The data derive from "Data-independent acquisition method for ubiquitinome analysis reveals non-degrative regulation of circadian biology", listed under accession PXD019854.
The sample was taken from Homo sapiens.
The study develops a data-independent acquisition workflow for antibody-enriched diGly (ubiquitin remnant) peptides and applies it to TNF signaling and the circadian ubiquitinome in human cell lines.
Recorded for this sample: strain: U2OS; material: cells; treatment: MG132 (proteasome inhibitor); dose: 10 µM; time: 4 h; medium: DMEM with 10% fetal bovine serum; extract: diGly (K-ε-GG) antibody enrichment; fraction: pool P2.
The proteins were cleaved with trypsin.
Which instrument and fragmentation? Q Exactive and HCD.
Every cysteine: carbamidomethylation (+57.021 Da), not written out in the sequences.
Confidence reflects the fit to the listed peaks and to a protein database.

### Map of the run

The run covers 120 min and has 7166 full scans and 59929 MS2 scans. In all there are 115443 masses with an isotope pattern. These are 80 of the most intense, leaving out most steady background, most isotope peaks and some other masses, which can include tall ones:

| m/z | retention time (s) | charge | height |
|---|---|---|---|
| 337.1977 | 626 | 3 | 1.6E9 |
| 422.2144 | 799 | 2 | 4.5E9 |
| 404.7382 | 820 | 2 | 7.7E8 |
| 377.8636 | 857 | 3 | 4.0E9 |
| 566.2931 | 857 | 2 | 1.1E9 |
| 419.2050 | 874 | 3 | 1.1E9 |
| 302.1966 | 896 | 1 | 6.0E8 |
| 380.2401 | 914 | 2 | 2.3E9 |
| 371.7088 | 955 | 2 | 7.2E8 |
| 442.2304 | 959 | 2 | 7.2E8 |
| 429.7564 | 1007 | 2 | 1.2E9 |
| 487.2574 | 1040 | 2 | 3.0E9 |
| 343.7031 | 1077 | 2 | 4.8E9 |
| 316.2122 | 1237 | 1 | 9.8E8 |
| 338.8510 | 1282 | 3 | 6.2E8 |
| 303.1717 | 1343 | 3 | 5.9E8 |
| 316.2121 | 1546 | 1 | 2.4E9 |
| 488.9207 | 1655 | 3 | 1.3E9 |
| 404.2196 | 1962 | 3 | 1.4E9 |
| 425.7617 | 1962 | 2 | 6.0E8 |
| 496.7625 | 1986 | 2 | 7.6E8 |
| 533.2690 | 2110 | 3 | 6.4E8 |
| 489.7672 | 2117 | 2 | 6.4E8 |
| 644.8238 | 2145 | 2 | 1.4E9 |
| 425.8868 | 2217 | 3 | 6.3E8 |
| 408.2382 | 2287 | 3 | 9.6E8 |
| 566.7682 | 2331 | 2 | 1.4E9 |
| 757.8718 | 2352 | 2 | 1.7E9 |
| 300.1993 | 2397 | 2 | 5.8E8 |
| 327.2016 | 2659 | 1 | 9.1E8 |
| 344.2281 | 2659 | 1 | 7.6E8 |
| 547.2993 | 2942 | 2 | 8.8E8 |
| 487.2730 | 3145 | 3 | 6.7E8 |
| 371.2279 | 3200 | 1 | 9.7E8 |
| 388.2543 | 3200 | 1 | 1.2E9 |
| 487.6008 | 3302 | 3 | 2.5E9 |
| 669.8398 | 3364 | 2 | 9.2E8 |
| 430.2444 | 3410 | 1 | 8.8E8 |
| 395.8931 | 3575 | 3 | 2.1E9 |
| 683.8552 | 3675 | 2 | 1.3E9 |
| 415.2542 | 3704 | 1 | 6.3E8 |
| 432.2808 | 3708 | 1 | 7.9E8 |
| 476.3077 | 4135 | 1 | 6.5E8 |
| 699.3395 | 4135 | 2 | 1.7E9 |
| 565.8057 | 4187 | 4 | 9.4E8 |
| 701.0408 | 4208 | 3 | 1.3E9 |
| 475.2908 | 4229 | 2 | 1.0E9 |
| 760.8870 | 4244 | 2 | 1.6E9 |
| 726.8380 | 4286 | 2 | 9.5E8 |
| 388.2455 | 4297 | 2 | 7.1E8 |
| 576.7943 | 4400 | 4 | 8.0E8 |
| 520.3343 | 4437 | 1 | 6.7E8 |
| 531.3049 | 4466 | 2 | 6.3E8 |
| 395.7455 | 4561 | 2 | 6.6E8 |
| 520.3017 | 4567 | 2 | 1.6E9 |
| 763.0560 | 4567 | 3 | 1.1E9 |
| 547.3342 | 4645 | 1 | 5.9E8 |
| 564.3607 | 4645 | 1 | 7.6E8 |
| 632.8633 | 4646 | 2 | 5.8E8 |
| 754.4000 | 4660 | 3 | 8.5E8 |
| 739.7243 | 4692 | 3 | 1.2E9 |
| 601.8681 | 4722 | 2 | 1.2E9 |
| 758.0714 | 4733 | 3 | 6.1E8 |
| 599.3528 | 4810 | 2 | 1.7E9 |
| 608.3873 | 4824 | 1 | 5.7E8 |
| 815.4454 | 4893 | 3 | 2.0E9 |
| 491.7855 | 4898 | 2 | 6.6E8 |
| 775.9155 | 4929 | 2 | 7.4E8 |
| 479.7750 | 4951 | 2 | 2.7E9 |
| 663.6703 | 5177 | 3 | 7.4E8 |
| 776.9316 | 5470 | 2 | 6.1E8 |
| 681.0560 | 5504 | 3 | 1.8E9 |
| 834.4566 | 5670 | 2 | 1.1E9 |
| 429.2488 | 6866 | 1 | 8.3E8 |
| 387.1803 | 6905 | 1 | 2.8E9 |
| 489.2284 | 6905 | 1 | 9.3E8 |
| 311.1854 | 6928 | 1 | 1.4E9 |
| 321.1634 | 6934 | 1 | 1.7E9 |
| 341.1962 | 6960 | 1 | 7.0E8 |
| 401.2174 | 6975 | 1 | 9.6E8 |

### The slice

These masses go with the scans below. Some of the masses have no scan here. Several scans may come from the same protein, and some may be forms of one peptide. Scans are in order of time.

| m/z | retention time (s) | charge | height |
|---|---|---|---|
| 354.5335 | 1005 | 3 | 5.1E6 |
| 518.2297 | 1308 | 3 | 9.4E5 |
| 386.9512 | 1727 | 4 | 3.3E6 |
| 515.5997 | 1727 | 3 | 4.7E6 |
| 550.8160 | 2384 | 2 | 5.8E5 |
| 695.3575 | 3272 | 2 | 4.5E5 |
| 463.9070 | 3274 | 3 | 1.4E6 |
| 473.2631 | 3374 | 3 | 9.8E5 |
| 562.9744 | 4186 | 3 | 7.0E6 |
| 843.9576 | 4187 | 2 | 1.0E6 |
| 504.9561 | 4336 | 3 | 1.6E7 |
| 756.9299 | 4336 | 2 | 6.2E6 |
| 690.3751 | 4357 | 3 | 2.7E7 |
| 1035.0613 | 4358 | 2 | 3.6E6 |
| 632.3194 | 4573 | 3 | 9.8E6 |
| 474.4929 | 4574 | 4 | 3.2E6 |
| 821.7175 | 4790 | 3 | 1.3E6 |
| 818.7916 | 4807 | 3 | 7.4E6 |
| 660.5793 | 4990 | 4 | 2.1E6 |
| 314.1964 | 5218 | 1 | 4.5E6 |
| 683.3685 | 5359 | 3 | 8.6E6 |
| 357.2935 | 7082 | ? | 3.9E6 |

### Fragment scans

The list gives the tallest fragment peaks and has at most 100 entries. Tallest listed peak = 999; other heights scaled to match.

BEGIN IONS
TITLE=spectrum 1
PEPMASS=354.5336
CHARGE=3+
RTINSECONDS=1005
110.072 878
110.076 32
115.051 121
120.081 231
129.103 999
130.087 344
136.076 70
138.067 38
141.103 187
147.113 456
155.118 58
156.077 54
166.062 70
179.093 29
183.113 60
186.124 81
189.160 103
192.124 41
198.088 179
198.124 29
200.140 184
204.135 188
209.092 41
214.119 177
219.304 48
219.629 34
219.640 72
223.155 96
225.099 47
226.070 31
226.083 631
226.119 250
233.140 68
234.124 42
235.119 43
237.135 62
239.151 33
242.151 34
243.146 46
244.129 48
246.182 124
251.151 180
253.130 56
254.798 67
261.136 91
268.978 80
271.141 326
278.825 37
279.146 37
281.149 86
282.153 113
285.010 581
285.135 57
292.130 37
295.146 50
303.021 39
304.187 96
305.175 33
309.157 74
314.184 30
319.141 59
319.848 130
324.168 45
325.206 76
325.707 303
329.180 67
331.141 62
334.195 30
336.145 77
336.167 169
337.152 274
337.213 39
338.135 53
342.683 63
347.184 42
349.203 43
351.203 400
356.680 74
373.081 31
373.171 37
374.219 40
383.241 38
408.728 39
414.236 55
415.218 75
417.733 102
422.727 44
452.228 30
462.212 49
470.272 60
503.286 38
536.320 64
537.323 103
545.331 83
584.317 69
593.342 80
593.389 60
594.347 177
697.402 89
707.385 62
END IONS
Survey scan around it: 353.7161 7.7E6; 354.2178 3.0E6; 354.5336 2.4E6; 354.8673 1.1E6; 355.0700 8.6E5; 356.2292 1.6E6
Assignment: NLHLNSHVK
Match probability: 0.99
Alternatives: none
Fragment assignments:
mz,ion
147.11,y1
246.18,y2
383.24,y3
192.12,y3++
470.27,y4
584.32,y5
697.40,y6
349.20,y6++
233.14,y6+++
417.73,y7++
278.83,y7+++
129.10,y1-H2O
130.09,y1-NH3
408.73,y7-H2O++
347.18,b3-H2O
200.14,a2
324.17,SHV internal
452.23,HLNS internal
110.07,immonium H

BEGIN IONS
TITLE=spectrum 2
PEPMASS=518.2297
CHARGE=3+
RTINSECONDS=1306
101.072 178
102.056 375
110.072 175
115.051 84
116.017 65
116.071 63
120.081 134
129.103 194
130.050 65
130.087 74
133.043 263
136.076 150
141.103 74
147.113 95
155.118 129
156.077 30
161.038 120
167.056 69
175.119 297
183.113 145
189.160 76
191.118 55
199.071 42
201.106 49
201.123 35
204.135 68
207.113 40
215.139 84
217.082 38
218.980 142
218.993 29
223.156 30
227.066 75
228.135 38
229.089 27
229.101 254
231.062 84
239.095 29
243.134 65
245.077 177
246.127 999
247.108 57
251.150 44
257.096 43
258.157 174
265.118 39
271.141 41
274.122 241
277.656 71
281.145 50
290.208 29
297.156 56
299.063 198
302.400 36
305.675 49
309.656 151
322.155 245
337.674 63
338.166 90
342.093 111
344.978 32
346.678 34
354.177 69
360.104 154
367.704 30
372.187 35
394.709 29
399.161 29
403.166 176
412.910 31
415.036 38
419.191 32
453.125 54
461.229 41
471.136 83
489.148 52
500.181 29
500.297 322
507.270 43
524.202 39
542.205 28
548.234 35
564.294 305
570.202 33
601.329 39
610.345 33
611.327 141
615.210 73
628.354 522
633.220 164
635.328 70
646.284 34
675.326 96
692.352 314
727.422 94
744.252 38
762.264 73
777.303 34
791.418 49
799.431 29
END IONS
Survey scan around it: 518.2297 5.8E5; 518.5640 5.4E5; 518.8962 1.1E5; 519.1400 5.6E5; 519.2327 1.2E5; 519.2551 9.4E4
Assignment: CLEDDEVQK[GG]M[Oxidation]R
Match probability: 0.99
Alternatives: none
Fragment assignments:
mz,ion
175.12,y1
322.16,y2
564.29,y3
692.35,y4
346.68,y4++
791.42,y5
274.12,b2
403.17,b3
633.22,b5
762.26,b6
258.16,y2-CH4SO
500.30,y3-CH4SO
628.35,y4-CH4SO
675.33,y4-NH3
338.17,y4-NH3++
727.42,y5-CH4SO
500.18,b4-H2O
615.21,b5-H2O
744.25,b6-H2O
133.04,a1
246.13,a2
342.09,EDD-H2O internal
360.10,EDD internal
489.15,EDDE internal
101.07,immonium Q
102.06,immonium E

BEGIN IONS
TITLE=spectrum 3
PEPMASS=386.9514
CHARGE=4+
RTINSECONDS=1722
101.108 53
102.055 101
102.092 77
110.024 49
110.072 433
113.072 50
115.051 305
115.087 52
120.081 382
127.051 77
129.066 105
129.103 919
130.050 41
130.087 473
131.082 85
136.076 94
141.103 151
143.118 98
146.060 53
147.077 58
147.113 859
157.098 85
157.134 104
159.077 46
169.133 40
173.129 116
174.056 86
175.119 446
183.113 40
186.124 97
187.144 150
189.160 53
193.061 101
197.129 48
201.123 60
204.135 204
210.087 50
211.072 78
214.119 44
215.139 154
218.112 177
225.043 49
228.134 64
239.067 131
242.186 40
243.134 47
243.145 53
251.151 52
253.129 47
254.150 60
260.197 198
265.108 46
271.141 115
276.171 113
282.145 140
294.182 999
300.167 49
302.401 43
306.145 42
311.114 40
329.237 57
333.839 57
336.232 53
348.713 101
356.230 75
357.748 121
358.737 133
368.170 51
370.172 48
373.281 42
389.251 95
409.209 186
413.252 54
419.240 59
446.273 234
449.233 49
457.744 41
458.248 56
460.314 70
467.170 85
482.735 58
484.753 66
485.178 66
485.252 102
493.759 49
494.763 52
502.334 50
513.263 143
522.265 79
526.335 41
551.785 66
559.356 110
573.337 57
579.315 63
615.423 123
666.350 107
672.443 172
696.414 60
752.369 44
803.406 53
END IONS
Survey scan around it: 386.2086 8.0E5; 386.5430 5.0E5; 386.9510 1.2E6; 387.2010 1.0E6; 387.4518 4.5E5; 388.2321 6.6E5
Assignment: NGTLNK[GG]HSGIDFK
Match probability: 0.99
Alternatives: none
Fragment assignments:
mz,ion
147.11,y1
294.18,y2
409.21,y3
579.32,y5
666.35,y6
803.41,y7
129.10,y1-H2O
130.09,y1-NH3
276.17,y2-H2O
101.11,immonium K
110.07,immonium H
120.08,immonium F

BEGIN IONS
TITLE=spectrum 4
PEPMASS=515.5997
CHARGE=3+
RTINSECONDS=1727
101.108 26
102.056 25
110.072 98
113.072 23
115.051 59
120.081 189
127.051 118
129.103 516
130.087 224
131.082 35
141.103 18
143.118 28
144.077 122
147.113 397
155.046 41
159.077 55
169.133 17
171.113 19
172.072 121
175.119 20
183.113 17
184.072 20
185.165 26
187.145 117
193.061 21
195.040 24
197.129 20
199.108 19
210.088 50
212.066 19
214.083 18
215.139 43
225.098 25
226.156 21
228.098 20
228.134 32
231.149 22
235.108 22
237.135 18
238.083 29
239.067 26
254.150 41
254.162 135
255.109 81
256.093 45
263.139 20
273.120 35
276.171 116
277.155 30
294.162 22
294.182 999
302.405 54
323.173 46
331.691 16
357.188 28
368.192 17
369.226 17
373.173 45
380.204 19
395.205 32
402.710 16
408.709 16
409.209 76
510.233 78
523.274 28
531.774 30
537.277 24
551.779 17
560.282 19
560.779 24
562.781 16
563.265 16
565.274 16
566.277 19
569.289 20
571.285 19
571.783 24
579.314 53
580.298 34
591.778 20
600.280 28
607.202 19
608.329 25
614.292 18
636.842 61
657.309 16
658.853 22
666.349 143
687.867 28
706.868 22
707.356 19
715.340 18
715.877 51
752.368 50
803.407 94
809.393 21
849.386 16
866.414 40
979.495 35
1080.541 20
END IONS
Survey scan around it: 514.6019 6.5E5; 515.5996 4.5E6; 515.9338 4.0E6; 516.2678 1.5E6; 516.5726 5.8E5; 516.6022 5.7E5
Same neutral mass as scan 3, in a different charge state and at about the same time. Shared peaks include that scan's y1, y2, y3, y5, y6 and y7.
Assignment: NGTLNK[GG]HSGIDFK
Match probability: 0.99
Alternatives: none
Fragment assignments:
mz,ion
147.11,y1
294.18,y2
409.21,y3
579.31,y5
666.35,y6
803.41,y7
523.27,y8++
580.30,y9++
636.84,y10++
715.88,y12++
172.07,b2
273.12,b3
129.10,y1-H2O
130.09,y1-NH3
276.17,y2-H2O
277.16,y2-NH3
571.78,y9-NH3++
706.87,y12-H2O++
707.36,y12-NH3++
155.05,b2-NH3
255.11,b3-H2O
256.09,b3-NH3
368.19,b4-H2O
560.28,b10-NH3++
144.08,a2
131.08,GT-CO internal
143.12,GI-CO internal
159.08,GT internal
171.11,GI internal
187.15,TL-CO internal
197.13,TL-H2O internal
215.14,TL internal
225.10,HS internal
228.13,LN internal
357.19,NK[GG] internal
373.17,SGID internal
380.20,K[GG]H internal
395.21,HSGI internal
101.11,immonium K
110.07,immonium H
120.08,immonium F
560.78,b10-NH3++ 13C

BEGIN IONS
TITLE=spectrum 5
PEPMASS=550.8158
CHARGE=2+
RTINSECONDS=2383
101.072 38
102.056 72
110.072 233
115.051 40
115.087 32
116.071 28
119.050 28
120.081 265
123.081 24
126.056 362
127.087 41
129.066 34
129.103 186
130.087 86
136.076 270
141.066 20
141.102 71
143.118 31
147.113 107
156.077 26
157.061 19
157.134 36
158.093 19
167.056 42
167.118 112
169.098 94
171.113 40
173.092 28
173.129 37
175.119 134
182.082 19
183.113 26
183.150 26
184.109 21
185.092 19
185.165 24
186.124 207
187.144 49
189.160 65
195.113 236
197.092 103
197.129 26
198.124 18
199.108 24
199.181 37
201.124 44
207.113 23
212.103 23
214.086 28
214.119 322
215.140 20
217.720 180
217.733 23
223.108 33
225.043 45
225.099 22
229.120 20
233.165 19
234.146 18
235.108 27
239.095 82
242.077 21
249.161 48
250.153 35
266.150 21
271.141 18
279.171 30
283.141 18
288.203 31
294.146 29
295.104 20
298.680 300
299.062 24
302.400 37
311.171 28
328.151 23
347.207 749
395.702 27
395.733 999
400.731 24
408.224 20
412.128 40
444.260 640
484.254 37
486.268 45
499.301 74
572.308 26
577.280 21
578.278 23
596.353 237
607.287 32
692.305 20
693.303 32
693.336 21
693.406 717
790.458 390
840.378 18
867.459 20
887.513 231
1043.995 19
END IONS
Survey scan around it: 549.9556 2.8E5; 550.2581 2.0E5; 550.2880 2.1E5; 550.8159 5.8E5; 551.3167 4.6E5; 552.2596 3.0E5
Assignment: VNPPPPPQVR
Match probability: 0.99
Alternatives: none
Fragment assignments:
mz,ion
175.12,y1
499.30,y4
596.35,y5
298.68,y5++
693.41,y6
347.21,y6++
790.46,y7
395.73,y7++
887.51,y8
444.26,y8++
214.12,b2
311.17,b3
408.22,b4
158.09,y1-NH3
197.09,b2-NH3
294.15,b3-NH3
186.12,a2
167.12,PP-CO internal
184.11,NP-CO internal
195.11,PP internal
212.10,NP internal
101.07,immonium Q

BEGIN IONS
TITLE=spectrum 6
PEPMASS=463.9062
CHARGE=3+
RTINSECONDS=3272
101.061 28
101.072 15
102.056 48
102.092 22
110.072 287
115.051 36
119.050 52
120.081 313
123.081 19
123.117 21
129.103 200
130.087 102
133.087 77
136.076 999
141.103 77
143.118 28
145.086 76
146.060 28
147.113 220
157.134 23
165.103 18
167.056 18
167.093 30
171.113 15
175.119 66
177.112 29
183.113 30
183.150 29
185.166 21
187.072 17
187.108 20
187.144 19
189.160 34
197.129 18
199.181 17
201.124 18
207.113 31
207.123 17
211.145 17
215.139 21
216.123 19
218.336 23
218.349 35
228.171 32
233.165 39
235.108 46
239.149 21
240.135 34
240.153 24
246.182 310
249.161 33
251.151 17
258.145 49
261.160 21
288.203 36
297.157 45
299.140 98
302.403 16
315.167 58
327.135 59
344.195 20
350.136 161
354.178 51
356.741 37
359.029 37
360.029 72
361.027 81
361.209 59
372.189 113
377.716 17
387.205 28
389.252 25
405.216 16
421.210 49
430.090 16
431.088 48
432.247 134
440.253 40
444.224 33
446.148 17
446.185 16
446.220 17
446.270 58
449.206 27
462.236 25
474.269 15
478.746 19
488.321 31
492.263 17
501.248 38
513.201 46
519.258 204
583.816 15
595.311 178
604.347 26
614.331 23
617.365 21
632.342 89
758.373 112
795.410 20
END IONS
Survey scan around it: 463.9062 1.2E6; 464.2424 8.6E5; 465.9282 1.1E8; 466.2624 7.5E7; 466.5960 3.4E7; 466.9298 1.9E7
Assignment: K[GG]EFIYYADVK
Match probability: 0.99
Alternatives: none
Fragment assignments:
mz,ion
147.11,y1
246.18,y2
361.21,y3
432.25,y4
595.31,y5
758.37,y6
372.19,b2
519.26,b3
632.34,b4
795.41,b5
129.10,y1-H2O
130.09,y1-NH3
228.17,y2-H2O
354.18,b2-H2O
501.25,b3-H2O
614.33,b4-H2O
344.20,a2
604.35,a4
187.07,AD internal
207.11,YA-CO internal
233.17,FI-CO internal
235.11,YA internal
261.16,FI internal
299.14,YY-CO internal
327.14,YY internal
350.14,YAD internal
449.21,YADV internal
513.20,YYAD internal
102.06,immonium E
120.08,immonium F
136.08,immonium Y

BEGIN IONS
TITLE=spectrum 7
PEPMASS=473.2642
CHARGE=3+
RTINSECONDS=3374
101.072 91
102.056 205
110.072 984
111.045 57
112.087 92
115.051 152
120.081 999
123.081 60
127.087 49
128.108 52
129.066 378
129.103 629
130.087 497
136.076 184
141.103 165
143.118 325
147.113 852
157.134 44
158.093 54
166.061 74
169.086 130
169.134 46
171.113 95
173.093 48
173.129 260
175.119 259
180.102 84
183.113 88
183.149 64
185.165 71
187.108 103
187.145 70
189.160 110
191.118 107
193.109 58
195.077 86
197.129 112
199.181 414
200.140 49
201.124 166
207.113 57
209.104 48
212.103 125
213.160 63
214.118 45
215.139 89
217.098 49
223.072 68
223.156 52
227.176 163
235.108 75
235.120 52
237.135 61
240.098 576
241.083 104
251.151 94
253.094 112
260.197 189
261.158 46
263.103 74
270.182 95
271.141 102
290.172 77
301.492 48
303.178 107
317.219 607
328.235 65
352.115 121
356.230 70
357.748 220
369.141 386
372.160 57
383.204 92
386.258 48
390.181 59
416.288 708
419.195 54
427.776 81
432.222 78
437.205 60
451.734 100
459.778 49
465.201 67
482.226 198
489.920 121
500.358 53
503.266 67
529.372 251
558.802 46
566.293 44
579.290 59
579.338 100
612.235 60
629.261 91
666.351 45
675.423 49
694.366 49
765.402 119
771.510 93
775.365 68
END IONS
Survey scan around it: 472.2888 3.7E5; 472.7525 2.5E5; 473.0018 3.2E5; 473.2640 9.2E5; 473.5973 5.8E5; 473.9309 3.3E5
Assignment: EQELM[Oxidation]K[GG]IVGIK
Match probability: 0.99
Alternatives: none
Fragment assignments:
mz,ion
147.11,y1
260.20,y2
317.22,y3
416.29,y4
529.37,y5
771.51,y6
386.26,y6++
459.78,y7++
129.10,y1-H2O
130.09,y1-NH3
427.78,y7-CH4SO++
240.10,b2-H2O
241.08,b2-NH3
369.14,b3-H2O
482.23,b4-H2O
629.26,b5-H2O
102.06,a1
270.18,IVG internal
503.27,LM[Oxidation]K[GG] internal
101.07,immonium Q

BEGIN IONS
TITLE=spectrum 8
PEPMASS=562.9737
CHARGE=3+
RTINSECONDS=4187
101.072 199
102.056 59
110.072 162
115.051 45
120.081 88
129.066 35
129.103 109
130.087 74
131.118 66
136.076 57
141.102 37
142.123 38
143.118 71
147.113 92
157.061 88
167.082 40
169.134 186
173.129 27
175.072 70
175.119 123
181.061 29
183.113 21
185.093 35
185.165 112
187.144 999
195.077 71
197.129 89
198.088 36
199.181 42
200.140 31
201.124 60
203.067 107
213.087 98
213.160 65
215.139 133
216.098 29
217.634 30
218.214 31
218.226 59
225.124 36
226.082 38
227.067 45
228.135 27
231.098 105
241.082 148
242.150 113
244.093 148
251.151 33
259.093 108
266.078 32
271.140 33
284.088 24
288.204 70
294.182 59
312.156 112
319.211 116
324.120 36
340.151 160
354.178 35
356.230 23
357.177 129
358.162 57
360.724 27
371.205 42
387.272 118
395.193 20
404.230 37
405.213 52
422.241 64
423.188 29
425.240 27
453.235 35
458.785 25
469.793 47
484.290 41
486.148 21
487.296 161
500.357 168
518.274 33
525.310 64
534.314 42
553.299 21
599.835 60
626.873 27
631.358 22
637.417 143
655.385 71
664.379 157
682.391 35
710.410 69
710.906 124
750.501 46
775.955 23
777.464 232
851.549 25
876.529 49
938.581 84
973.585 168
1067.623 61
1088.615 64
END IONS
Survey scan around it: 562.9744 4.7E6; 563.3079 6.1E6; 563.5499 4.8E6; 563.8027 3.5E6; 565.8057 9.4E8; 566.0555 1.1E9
Assignment: EEVLQDPVLK[GG]QFK
Match probability: 0.99
Alternatives: none
Fragment assignments:
mz,ion
147.11,y1
294.18,y2
422.24,y3
664.38,y4
777.46,y5
876.53,y6
973.59,y7
487.30,y7++
1088.62,y8
259.09,b2
358.16,b3
129.10,y1-H2O
130.09,y1-NH3
404.23,y3-H2O
405.21,y3-NH3
599.84,y9-H2O++
241.08,b2-H2O
340.15,b3-H2O
453.24,b4-H2O
102.06,a1
231.10,a2
312.16,DPV internal
357.18,LQD internal
425.24,DPVL internal
484.29,LK[GG]Q internal
518.27,K[GG]QF internal
631.36,LK[GG]QF internal
101.07,immonium Q
120.08,immonium F

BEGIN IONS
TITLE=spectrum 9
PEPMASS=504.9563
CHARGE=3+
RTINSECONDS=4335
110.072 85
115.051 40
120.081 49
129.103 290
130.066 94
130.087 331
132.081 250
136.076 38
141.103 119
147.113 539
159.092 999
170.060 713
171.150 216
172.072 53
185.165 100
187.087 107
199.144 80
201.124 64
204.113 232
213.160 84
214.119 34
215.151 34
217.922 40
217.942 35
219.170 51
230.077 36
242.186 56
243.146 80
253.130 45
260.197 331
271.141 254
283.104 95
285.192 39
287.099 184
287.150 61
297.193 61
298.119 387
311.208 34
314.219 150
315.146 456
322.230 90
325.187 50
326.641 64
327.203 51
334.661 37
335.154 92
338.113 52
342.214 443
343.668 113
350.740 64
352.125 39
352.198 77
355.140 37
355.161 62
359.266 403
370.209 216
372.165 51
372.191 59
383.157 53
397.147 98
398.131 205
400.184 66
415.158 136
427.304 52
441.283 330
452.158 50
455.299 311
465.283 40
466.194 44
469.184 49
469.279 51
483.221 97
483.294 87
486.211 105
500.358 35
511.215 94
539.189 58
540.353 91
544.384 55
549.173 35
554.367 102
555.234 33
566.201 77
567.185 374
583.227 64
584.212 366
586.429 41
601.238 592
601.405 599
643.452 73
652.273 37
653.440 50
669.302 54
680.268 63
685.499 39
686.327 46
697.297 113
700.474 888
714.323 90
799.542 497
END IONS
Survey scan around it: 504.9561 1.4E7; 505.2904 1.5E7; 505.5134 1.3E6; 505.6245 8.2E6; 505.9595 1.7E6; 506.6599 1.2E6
Assignment: WQGNDIVVK[GG]VLK
Match probability: 0.99
Alternatives: none
Fragment assignments:
mz,ion
147.11,y1
260.20,y2
359.27,y3
601.41,y4
700.47,y5
350.74,y5++
799.54,y6
315.15,b2
372.17,b3
486.21,b4
601.24,b5
714.32,b6
129.10,y1-H2O
130.09,y1-NH3
242.19,y2-H2O
298.12,b2-NH3
355.14,b3-NH3
469.18,b4-NH3
583.23,b5-H2O
584.21,b5-NH3
697.30,b6-NH3
287.15,a2
686.33,a6
171.15,VV-CO internal
172.07,GN internal
185.17,IV-CO internal
199.14,VV internal
213.16,IV internal
230.08,ND internal
287.10,GND internal
314.22,VK[GG]-CO internal
342.21,VK[GG] internal
400.18,GNDI internal
415.16,QGND internal
441.28,VVK[GG] internal
455.30,K[GG]VL internal
540.35,VVK[GG]V internal
554.37,IVVK[GG] internal
159.09,immonium W

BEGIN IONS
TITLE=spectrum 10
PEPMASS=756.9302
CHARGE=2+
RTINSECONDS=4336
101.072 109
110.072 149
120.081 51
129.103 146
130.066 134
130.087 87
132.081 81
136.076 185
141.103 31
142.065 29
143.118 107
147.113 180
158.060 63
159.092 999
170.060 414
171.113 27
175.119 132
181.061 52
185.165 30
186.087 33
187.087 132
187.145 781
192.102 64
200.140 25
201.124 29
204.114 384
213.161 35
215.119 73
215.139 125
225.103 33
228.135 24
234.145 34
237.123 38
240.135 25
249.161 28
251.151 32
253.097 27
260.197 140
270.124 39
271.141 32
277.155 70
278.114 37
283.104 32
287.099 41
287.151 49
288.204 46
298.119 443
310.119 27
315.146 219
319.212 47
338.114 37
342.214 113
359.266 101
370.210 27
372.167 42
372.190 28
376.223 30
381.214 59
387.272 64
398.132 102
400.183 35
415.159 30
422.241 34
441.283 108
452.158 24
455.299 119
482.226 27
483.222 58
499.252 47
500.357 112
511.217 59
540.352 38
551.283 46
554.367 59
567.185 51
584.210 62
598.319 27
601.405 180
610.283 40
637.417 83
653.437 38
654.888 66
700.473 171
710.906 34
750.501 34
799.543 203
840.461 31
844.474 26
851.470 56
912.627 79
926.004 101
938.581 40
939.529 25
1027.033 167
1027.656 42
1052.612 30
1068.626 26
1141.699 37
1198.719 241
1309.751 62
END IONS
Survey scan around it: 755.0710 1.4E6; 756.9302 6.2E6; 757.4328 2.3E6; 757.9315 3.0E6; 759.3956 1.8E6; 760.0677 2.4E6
Same neutral mass as scan 9, at another charge and at about the same time. Recurring here: scan 9's b2, b3, y1, y2, y3, y4, y5 and y6.
Assignment: WQGNDIVVK[GG]VLK
Match probability: 0.99
Alternatives: none
Fragment assignments:
mz,ion
147.11,y1
260.20,y2
359.27,y3
601.41,y4
700.47,y5
799.54,y6
912.63,y7
1027.66,y8
1141.70,y9
1198.72,y10
315.15,b2
372.17,b3
129.10,y1-H2O
130.09,y1-NH3
1309.75,y11-NH3
654.89,y11-H2O++
298.12,b2-NH3
584.21,b5-NH3
287.15,a2
287.10,GND internal
400.18,GNDI internal
415.16,QGND internal
441.28,VVK[GG] internal
455.30,K[GG]VL internal
540.35,VVK[GG]V internal
554.37,IVVK[GG] internal
101.07,immonium Q
159.09,immonium W

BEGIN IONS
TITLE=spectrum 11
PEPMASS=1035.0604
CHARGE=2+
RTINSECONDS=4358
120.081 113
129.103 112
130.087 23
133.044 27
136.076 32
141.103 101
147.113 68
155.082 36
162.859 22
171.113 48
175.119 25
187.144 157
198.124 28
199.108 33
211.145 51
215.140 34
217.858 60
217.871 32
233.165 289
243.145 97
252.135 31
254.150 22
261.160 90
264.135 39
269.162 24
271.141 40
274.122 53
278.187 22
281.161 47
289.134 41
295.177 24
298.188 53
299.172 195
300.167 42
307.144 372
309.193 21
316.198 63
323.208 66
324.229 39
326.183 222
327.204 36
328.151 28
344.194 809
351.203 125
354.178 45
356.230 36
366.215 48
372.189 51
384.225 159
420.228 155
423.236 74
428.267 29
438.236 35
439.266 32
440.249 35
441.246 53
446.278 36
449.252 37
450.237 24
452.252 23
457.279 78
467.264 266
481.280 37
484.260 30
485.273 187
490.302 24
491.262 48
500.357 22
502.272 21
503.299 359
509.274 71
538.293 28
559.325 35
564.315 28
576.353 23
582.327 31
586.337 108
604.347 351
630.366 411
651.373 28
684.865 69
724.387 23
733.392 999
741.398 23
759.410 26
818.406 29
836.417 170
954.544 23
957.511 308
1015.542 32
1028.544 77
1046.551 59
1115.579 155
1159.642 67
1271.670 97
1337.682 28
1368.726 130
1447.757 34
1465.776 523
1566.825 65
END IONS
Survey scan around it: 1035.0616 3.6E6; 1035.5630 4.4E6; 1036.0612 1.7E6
Assignment: FIK[GG]TPPGVSAPTEPLLCK
Match probability: 0.99
Alternatives: none
Fragment assignments:
mz,ion
147.11,y1
307.14,y2
420.23,y3
630.37,y5
759.41,y6
957.51,y8
1028.54,y9
1115.58,y10
1271.67,y12
1368.73,y13
684.87,y13++
1465.78,y14
733.39,y14++
1566.83,y15
261.16,b2
503.30,b3
604.35,b4
954.54,b8
129.10,y1-H2O
130.09,y1-NH3
289.13,y2-H2O
741.40,y6-H2O
1447.76,y14-H2O
724.39,y14-H2O++
586.34,b4-H2O
233.17,a2
576.35,a4
155.08,PG internal
171.11,TP-CO internal
199.11,TP internal
211.15,PL internal
252.14,PPG internal
254.15,PGV internal
274.12,LC internal
316.20,K[GG]T-CO internal
324.23,PLL internal
326.18,K[GG]T-H2O internal
328.15,PTE internal
344.19,K[GG]T internal
351.20,PPGV internal
356.23,IK[GG] internal
423.24,K[GG]TP-H2O internal
438.24,PPGVS internal
439.27,IK[GG]T-H2O internal
441.25,K[GG]TP internal
457.28,IK[GG]T internal
484.26,PLLC internal
509.27,PPGVSA internal
651.37,PTEPLL internal
120.08,immonium F
133.04,immonium C(cam)

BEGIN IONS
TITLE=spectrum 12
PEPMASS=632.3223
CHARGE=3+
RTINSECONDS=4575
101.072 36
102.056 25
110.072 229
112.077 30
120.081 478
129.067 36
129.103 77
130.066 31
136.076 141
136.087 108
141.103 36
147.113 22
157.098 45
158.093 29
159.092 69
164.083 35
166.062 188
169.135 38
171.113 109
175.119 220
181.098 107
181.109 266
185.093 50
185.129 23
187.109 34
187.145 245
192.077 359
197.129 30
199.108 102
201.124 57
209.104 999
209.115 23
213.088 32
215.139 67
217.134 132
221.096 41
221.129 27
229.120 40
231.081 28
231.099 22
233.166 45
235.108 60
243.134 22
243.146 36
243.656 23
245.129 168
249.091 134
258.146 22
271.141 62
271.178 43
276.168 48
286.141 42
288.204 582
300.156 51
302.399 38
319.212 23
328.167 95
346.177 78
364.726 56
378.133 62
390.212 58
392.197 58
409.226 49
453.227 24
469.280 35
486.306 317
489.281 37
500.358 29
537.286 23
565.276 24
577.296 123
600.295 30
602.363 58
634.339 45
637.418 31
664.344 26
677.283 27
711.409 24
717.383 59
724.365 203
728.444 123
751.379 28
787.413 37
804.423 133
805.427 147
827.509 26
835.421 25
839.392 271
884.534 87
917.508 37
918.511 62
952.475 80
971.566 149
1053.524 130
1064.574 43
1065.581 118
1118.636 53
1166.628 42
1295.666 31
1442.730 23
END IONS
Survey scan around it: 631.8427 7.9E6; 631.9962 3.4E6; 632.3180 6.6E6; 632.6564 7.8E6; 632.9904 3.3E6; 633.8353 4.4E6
Assignment: AHPFFK[GG]TIDFSSDLR
Match probability: 0.99
Alternatives: none
Fragment assignments:
mz,ion
175.12,y1
288.20,y2
577.30,y5
724.37,y6
839.39,y7
952.48,y8
1053.52,y9
1295.67,y10
1442.73,y11
209.10,b2
453.23,b4
600.30,b5
158.09,y1-NH3
271.18,y2-NH3
835.42,y13-NH3++
181.11,a2
187.15,TI-CO internal
197.13,TI-H2O internal
201.12,ID-CO internal
215.14,TI internal
217.13,PF-CO internal
229.12,ID internal
235.11,FS internal
245.13,PF internal
390.21,FK[GG] internal
392.20,PFF internal
537.29,FFK[GG] internal
634.34,PFFK[GG] internal
110.07,immonium H
120.08,immonium F

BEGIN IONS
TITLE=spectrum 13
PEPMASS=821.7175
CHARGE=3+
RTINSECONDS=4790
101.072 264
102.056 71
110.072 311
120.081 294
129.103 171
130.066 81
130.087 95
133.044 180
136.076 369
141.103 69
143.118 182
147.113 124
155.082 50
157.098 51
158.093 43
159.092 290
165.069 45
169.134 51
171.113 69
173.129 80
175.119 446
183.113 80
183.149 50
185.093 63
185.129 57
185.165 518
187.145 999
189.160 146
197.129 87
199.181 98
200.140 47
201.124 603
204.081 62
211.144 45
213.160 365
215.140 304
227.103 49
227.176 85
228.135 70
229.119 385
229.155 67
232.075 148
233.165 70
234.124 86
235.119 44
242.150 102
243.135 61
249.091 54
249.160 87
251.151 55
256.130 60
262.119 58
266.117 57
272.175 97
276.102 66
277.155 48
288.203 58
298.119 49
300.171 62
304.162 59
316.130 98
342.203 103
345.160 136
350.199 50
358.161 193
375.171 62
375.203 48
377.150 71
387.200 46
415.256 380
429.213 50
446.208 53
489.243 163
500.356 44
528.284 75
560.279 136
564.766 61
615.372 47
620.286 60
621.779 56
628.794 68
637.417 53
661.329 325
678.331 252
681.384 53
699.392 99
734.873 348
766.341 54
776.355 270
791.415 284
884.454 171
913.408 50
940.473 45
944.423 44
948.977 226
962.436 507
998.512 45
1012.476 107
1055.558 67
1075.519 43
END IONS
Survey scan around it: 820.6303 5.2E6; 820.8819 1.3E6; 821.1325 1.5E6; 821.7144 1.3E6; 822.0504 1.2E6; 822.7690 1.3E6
Assignment: DLEVDGHFVTM[Oxidation]QIWDTAGQER
Match probability: 0.99
Alternatives: none
Fragment assignments:
mz,ion
175.12,y1
304.16,y2
489.24,y4
560.28,y5
661.33,y6
776.36,y7
962.44,y8
1075.52,y9
229.12,b2
358.16,b3
766.34,b7
913.41,b8
1012.48,b9
158.09,y1-NH3
944.42,y8-H2O
621.78,b11-H2O++
201.12,a2
342.20,LEV internal
377.15,TM[Oxidation]Q internal
101.07,immonium Q
102.06,immonium E
110.07,immonium H
120.08,immonium F
159.09,immonium W

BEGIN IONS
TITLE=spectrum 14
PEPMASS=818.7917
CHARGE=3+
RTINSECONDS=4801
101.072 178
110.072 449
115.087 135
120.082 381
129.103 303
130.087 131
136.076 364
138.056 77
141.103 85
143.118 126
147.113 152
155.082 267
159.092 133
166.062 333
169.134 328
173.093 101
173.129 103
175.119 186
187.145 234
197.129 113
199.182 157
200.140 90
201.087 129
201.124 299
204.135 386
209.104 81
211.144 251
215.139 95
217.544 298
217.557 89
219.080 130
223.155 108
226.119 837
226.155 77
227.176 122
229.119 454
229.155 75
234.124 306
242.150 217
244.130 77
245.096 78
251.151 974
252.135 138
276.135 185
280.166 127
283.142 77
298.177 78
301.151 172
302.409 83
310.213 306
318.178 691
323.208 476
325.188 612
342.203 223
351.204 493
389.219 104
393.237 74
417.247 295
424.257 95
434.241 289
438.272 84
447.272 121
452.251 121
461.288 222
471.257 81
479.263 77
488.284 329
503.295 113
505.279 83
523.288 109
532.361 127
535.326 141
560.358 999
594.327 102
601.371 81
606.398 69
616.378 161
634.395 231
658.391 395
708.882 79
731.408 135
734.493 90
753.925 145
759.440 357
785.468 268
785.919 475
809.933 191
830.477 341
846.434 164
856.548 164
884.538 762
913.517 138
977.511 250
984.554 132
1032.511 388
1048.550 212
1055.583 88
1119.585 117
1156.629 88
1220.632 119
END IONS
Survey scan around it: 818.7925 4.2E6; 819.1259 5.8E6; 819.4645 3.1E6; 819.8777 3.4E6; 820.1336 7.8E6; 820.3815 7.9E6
Assignment: IHPLVPQVPGPVTAAM[Oxidation]ATGLAVNGK
Match probability: 0.99
Alternatives: none
Fragment assignments:
mz,ion
147.11,y1
204.14,y2
318.18,y3
417.25,y4
488.28,y5
601.37,y6
658.39,y7
759.44,y8
830.48,y9
977.51,y10
1048.55,y11
1119.59,y12
1220.63,y13
708.88,y15++
785.92,y17++
251.15,b2
461.29,b4
560.36,b5
785.47,b7
393.24,b7++
884.54,b8
129.10,y1-H2O
130.09,y1-NH3
301.15,y3-NH3
471.26,y5-NH3
913.52,y10-CH4SO
984.55,y11-CH4SO
1055.58,y12-CH4SO
1156.63,y13-CH4SO
753.93,y17-CH4SO++
223.16,a2
532.36,a5
856.55,a8
226.12,TAA-H2O internal
242.15,GLA internal
244.13,TAA internal
252.14,PGP internal
280.17,PVT-H2O internal
298.18,PVT internal
310.21,PLV internal
325.19,VPQ internal
351.20,VPGP internal
424.26,VPQV internal
438.27,LVPQ internal
447.27,HPLV internal
452.25,PGPVT internal
479.26,PQVPG internal
523.29,PGPVTA internal
535.33,PLVPQ internal
634.40,PLVPQV internal
101.07,immonium Q
110.07,immonium H

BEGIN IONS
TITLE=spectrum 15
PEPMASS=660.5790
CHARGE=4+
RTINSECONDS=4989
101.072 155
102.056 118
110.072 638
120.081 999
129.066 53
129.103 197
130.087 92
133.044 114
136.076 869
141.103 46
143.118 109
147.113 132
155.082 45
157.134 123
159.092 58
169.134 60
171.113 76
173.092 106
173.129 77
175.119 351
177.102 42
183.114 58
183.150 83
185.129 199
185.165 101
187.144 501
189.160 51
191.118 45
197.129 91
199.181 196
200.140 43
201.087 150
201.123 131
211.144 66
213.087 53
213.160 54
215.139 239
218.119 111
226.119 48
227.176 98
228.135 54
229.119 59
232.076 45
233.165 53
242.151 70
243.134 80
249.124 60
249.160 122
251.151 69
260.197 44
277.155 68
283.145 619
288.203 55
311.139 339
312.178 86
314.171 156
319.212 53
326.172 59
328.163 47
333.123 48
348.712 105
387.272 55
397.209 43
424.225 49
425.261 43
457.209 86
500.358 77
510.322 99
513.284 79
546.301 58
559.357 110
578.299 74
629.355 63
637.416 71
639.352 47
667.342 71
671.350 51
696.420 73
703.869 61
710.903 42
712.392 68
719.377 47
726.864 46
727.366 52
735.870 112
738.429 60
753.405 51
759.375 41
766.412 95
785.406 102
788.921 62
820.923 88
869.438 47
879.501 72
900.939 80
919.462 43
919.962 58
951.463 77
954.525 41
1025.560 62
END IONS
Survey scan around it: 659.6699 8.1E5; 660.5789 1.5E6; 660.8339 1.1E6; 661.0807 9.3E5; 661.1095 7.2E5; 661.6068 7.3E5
Assignment: FYIAELTCAVESVHK[GG]M[Oxidation]GFIHR at M+1
Match probability: 0.98
Alternatives: none
Fragment assignments:
mz,ion
175.12,y1
312.18,y2
425.26,y3
629.36,y5
578.30,y8++
671.35,y10++
735.87,y11++
785.41,y12++
820.92,y13++
900.94,y14++
951.46,y15++
311.14,b2
424.23,b3
712.39,y6-CH4SO
954.53,y7-CH4SO
546.30,y8-CH4SO++
639.35,y10-CH4SO++
703.87,y11-CH4SO++
726.86,y11-H2O++
727.37,y11-NH3++
753.41,y12-CH4SO++
788.92,y13-CH4SO++
919.46,y15-CH4SO++
719.38,b6-H2O
283.15,a2
143.12,AV-CO internal
157.13,IA-CO internal
171.11,AV internal
173.09,AE-CO internal
185.13,IA internal
187.14,LT-CO internal
197.13,LT-H2O internal
201.09,AE internal
201.12,VE-CO internal
215.14,LT internal
229.12,VE internal
232.08,CA internal
243.13,EL internal
249.16,YI-CO internal
251.15,IH internal
277.16,YI internal
314.17,IAE internal
333.12,TCA internal
102.06,immonium E
110.07,immonium H
120.08,immonium F
133.04,immonium C(cam)
136.08,immonium Y
919.96,y15-CH4SO++ 13C

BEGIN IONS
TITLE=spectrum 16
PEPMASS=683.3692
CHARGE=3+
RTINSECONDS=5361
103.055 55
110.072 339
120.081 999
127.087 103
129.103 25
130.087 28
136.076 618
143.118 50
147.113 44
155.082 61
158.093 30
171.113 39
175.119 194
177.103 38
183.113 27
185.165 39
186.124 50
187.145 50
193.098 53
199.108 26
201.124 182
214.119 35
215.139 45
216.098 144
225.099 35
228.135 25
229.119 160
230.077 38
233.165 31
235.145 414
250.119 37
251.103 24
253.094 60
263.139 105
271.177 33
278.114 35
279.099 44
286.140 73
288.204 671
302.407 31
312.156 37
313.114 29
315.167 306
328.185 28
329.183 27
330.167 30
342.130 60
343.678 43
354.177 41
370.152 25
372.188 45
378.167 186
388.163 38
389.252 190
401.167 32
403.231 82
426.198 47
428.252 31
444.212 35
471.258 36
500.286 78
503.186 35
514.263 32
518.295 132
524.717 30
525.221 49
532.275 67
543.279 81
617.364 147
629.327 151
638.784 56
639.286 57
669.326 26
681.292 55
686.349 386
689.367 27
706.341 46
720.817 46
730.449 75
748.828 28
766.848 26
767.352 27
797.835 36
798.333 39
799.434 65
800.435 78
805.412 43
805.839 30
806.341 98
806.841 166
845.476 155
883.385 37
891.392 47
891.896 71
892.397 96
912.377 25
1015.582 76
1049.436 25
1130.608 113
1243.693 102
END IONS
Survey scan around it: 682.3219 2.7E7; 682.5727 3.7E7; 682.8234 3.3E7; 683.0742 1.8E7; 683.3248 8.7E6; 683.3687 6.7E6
Assignment: VYDITNVLDGIDLVEK[GG]K
Match probability: 0.99
Alternatives: none
Fragment assignments:
mz,ion
147.11,y1
389.25,y2
518.30,y3
617.36,y4
730.45,y5
845.48,y6
1015.58,y8
1130.61,y9
1243.69,y10
263.14,b2
378.17,b3
706.34,b6
805.41,b7
129.10,y1-H2O
130.09,y1-NH3
500.29,y3-H2O
235.15,a2
286.14,LDG internal
312.16,DIT-H2O internal
315.17,TNV internal
328.19,VLD internal
329.18,ITN internal
330.17,DIT internal
401.17,DGID internal
428.25,ITNV internal
444.21,DITN internal
471.26,VEK[GG] internal
136.08,immonium Y
Probably mixed in: YSHDFNFHINYGDLGFLGPEDLR [z=4] - y1 175.12, b2 251.10, y2 288.20, b3 388.16, y3 403.23, b4 503.19, y4 532.28, y5 629.33, y6 686.35, y7 799.43

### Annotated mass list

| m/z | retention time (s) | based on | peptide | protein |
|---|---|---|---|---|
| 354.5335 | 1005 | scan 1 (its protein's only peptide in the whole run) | NLHLNSHVK | MTO1 (rests on one peptide) |
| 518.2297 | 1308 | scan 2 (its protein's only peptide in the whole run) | CLEDDEVQK[GG]M[Oxidation]R | CLDN1 (rests on one peptide) |
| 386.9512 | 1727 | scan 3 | NGTLNK[GG]HSGIDFK | ILK |
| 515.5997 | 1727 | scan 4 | NGTLNK[GG]HSGIDFK | ILK |
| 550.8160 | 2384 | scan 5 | VNPPPPPQVR | LATS1 |
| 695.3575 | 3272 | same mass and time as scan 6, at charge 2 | K[GG]EFIYYADVK | RAB9A (or a close relative) |
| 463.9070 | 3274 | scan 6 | K[GG]EFIYYADVK | RAB9A (or a close relative) |
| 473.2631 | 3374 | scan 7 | EQELM[Oxidation]K[GG]IVGIK | PHIP |
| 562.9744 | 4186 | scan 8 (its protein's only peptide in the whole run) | EEVLQDPVLK[GG]QFK | DHRS1 (rests on one peptide) |
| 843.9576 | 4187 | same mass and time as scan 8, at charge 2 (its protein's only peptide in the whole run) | EEVLQDPVLK[GG]QFK | DHRS1 (rests on one peptide) |
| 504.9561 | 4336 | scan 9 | WQGNDIVVK[GG]VLK | ILK |
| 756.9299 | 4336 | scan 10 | WQGNDIVVK[GG]VLK | ILK |
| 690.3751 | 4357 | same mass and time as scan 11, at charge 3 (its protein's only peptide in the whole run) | FIK[GG]TPPGVSAPTEPLLCK | RBMS1 (rests on one peptide) |
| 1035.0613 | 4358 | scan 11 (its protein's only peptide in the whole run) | FIK[GG]TPPGVSAPTEPLLCK | RBMS1 (rests on one peptide) |
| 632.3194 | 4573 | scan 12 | AHPFFK[GG]TIDFSSDLR | LATS1 |
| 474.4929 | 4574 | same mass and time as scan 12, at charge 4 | AHPFFK[GG]TIDFSSDLR | LATS1 |
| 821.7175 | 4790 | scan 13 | DLEVDGHFVTM[Oxidation]QIWDTAGQER | RAB9A |
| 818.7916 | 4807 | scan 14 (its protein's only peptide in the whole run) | IHPLVPQVPGPVTAAM[Oxidation]ATGLAVNGK | CDYL (rests on one peptide) |
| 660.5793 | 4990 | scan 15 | FYIAELTCAVESVHK[GG]M[Oxidation]GFIHR at M+1 | LATS1 |
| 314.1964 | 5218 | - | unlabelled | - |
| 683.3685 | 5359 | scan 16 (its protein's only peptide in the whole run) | VYDITNVLDGIDLVEK[GG]K | E2F6 (rests on one peptide) |
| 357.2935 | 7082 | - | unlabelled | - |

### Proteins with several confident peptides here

- Scans 3, 4, 9 and 10: 2 peptides of Scaffold protein ILK (ILK, Q13418). These scans cover residues 179-191 and 212-223 of its 452 residues.
- Scans 5, 12 and 15: 3 peptides of Serine/threonine-protein kinase LATS1 (LATS1, O95835). These scans cover residues 234-243, 807-827 and 1006-1020 of its 1130 residues.
- Scans 6 and 13: 2 peptides of Ras-related protein Rab-9A (RAB9A, P51151). These scans cover residues 48-68 and 103-112 of its 201 residues. 1 of the peptides could also come from a close relative.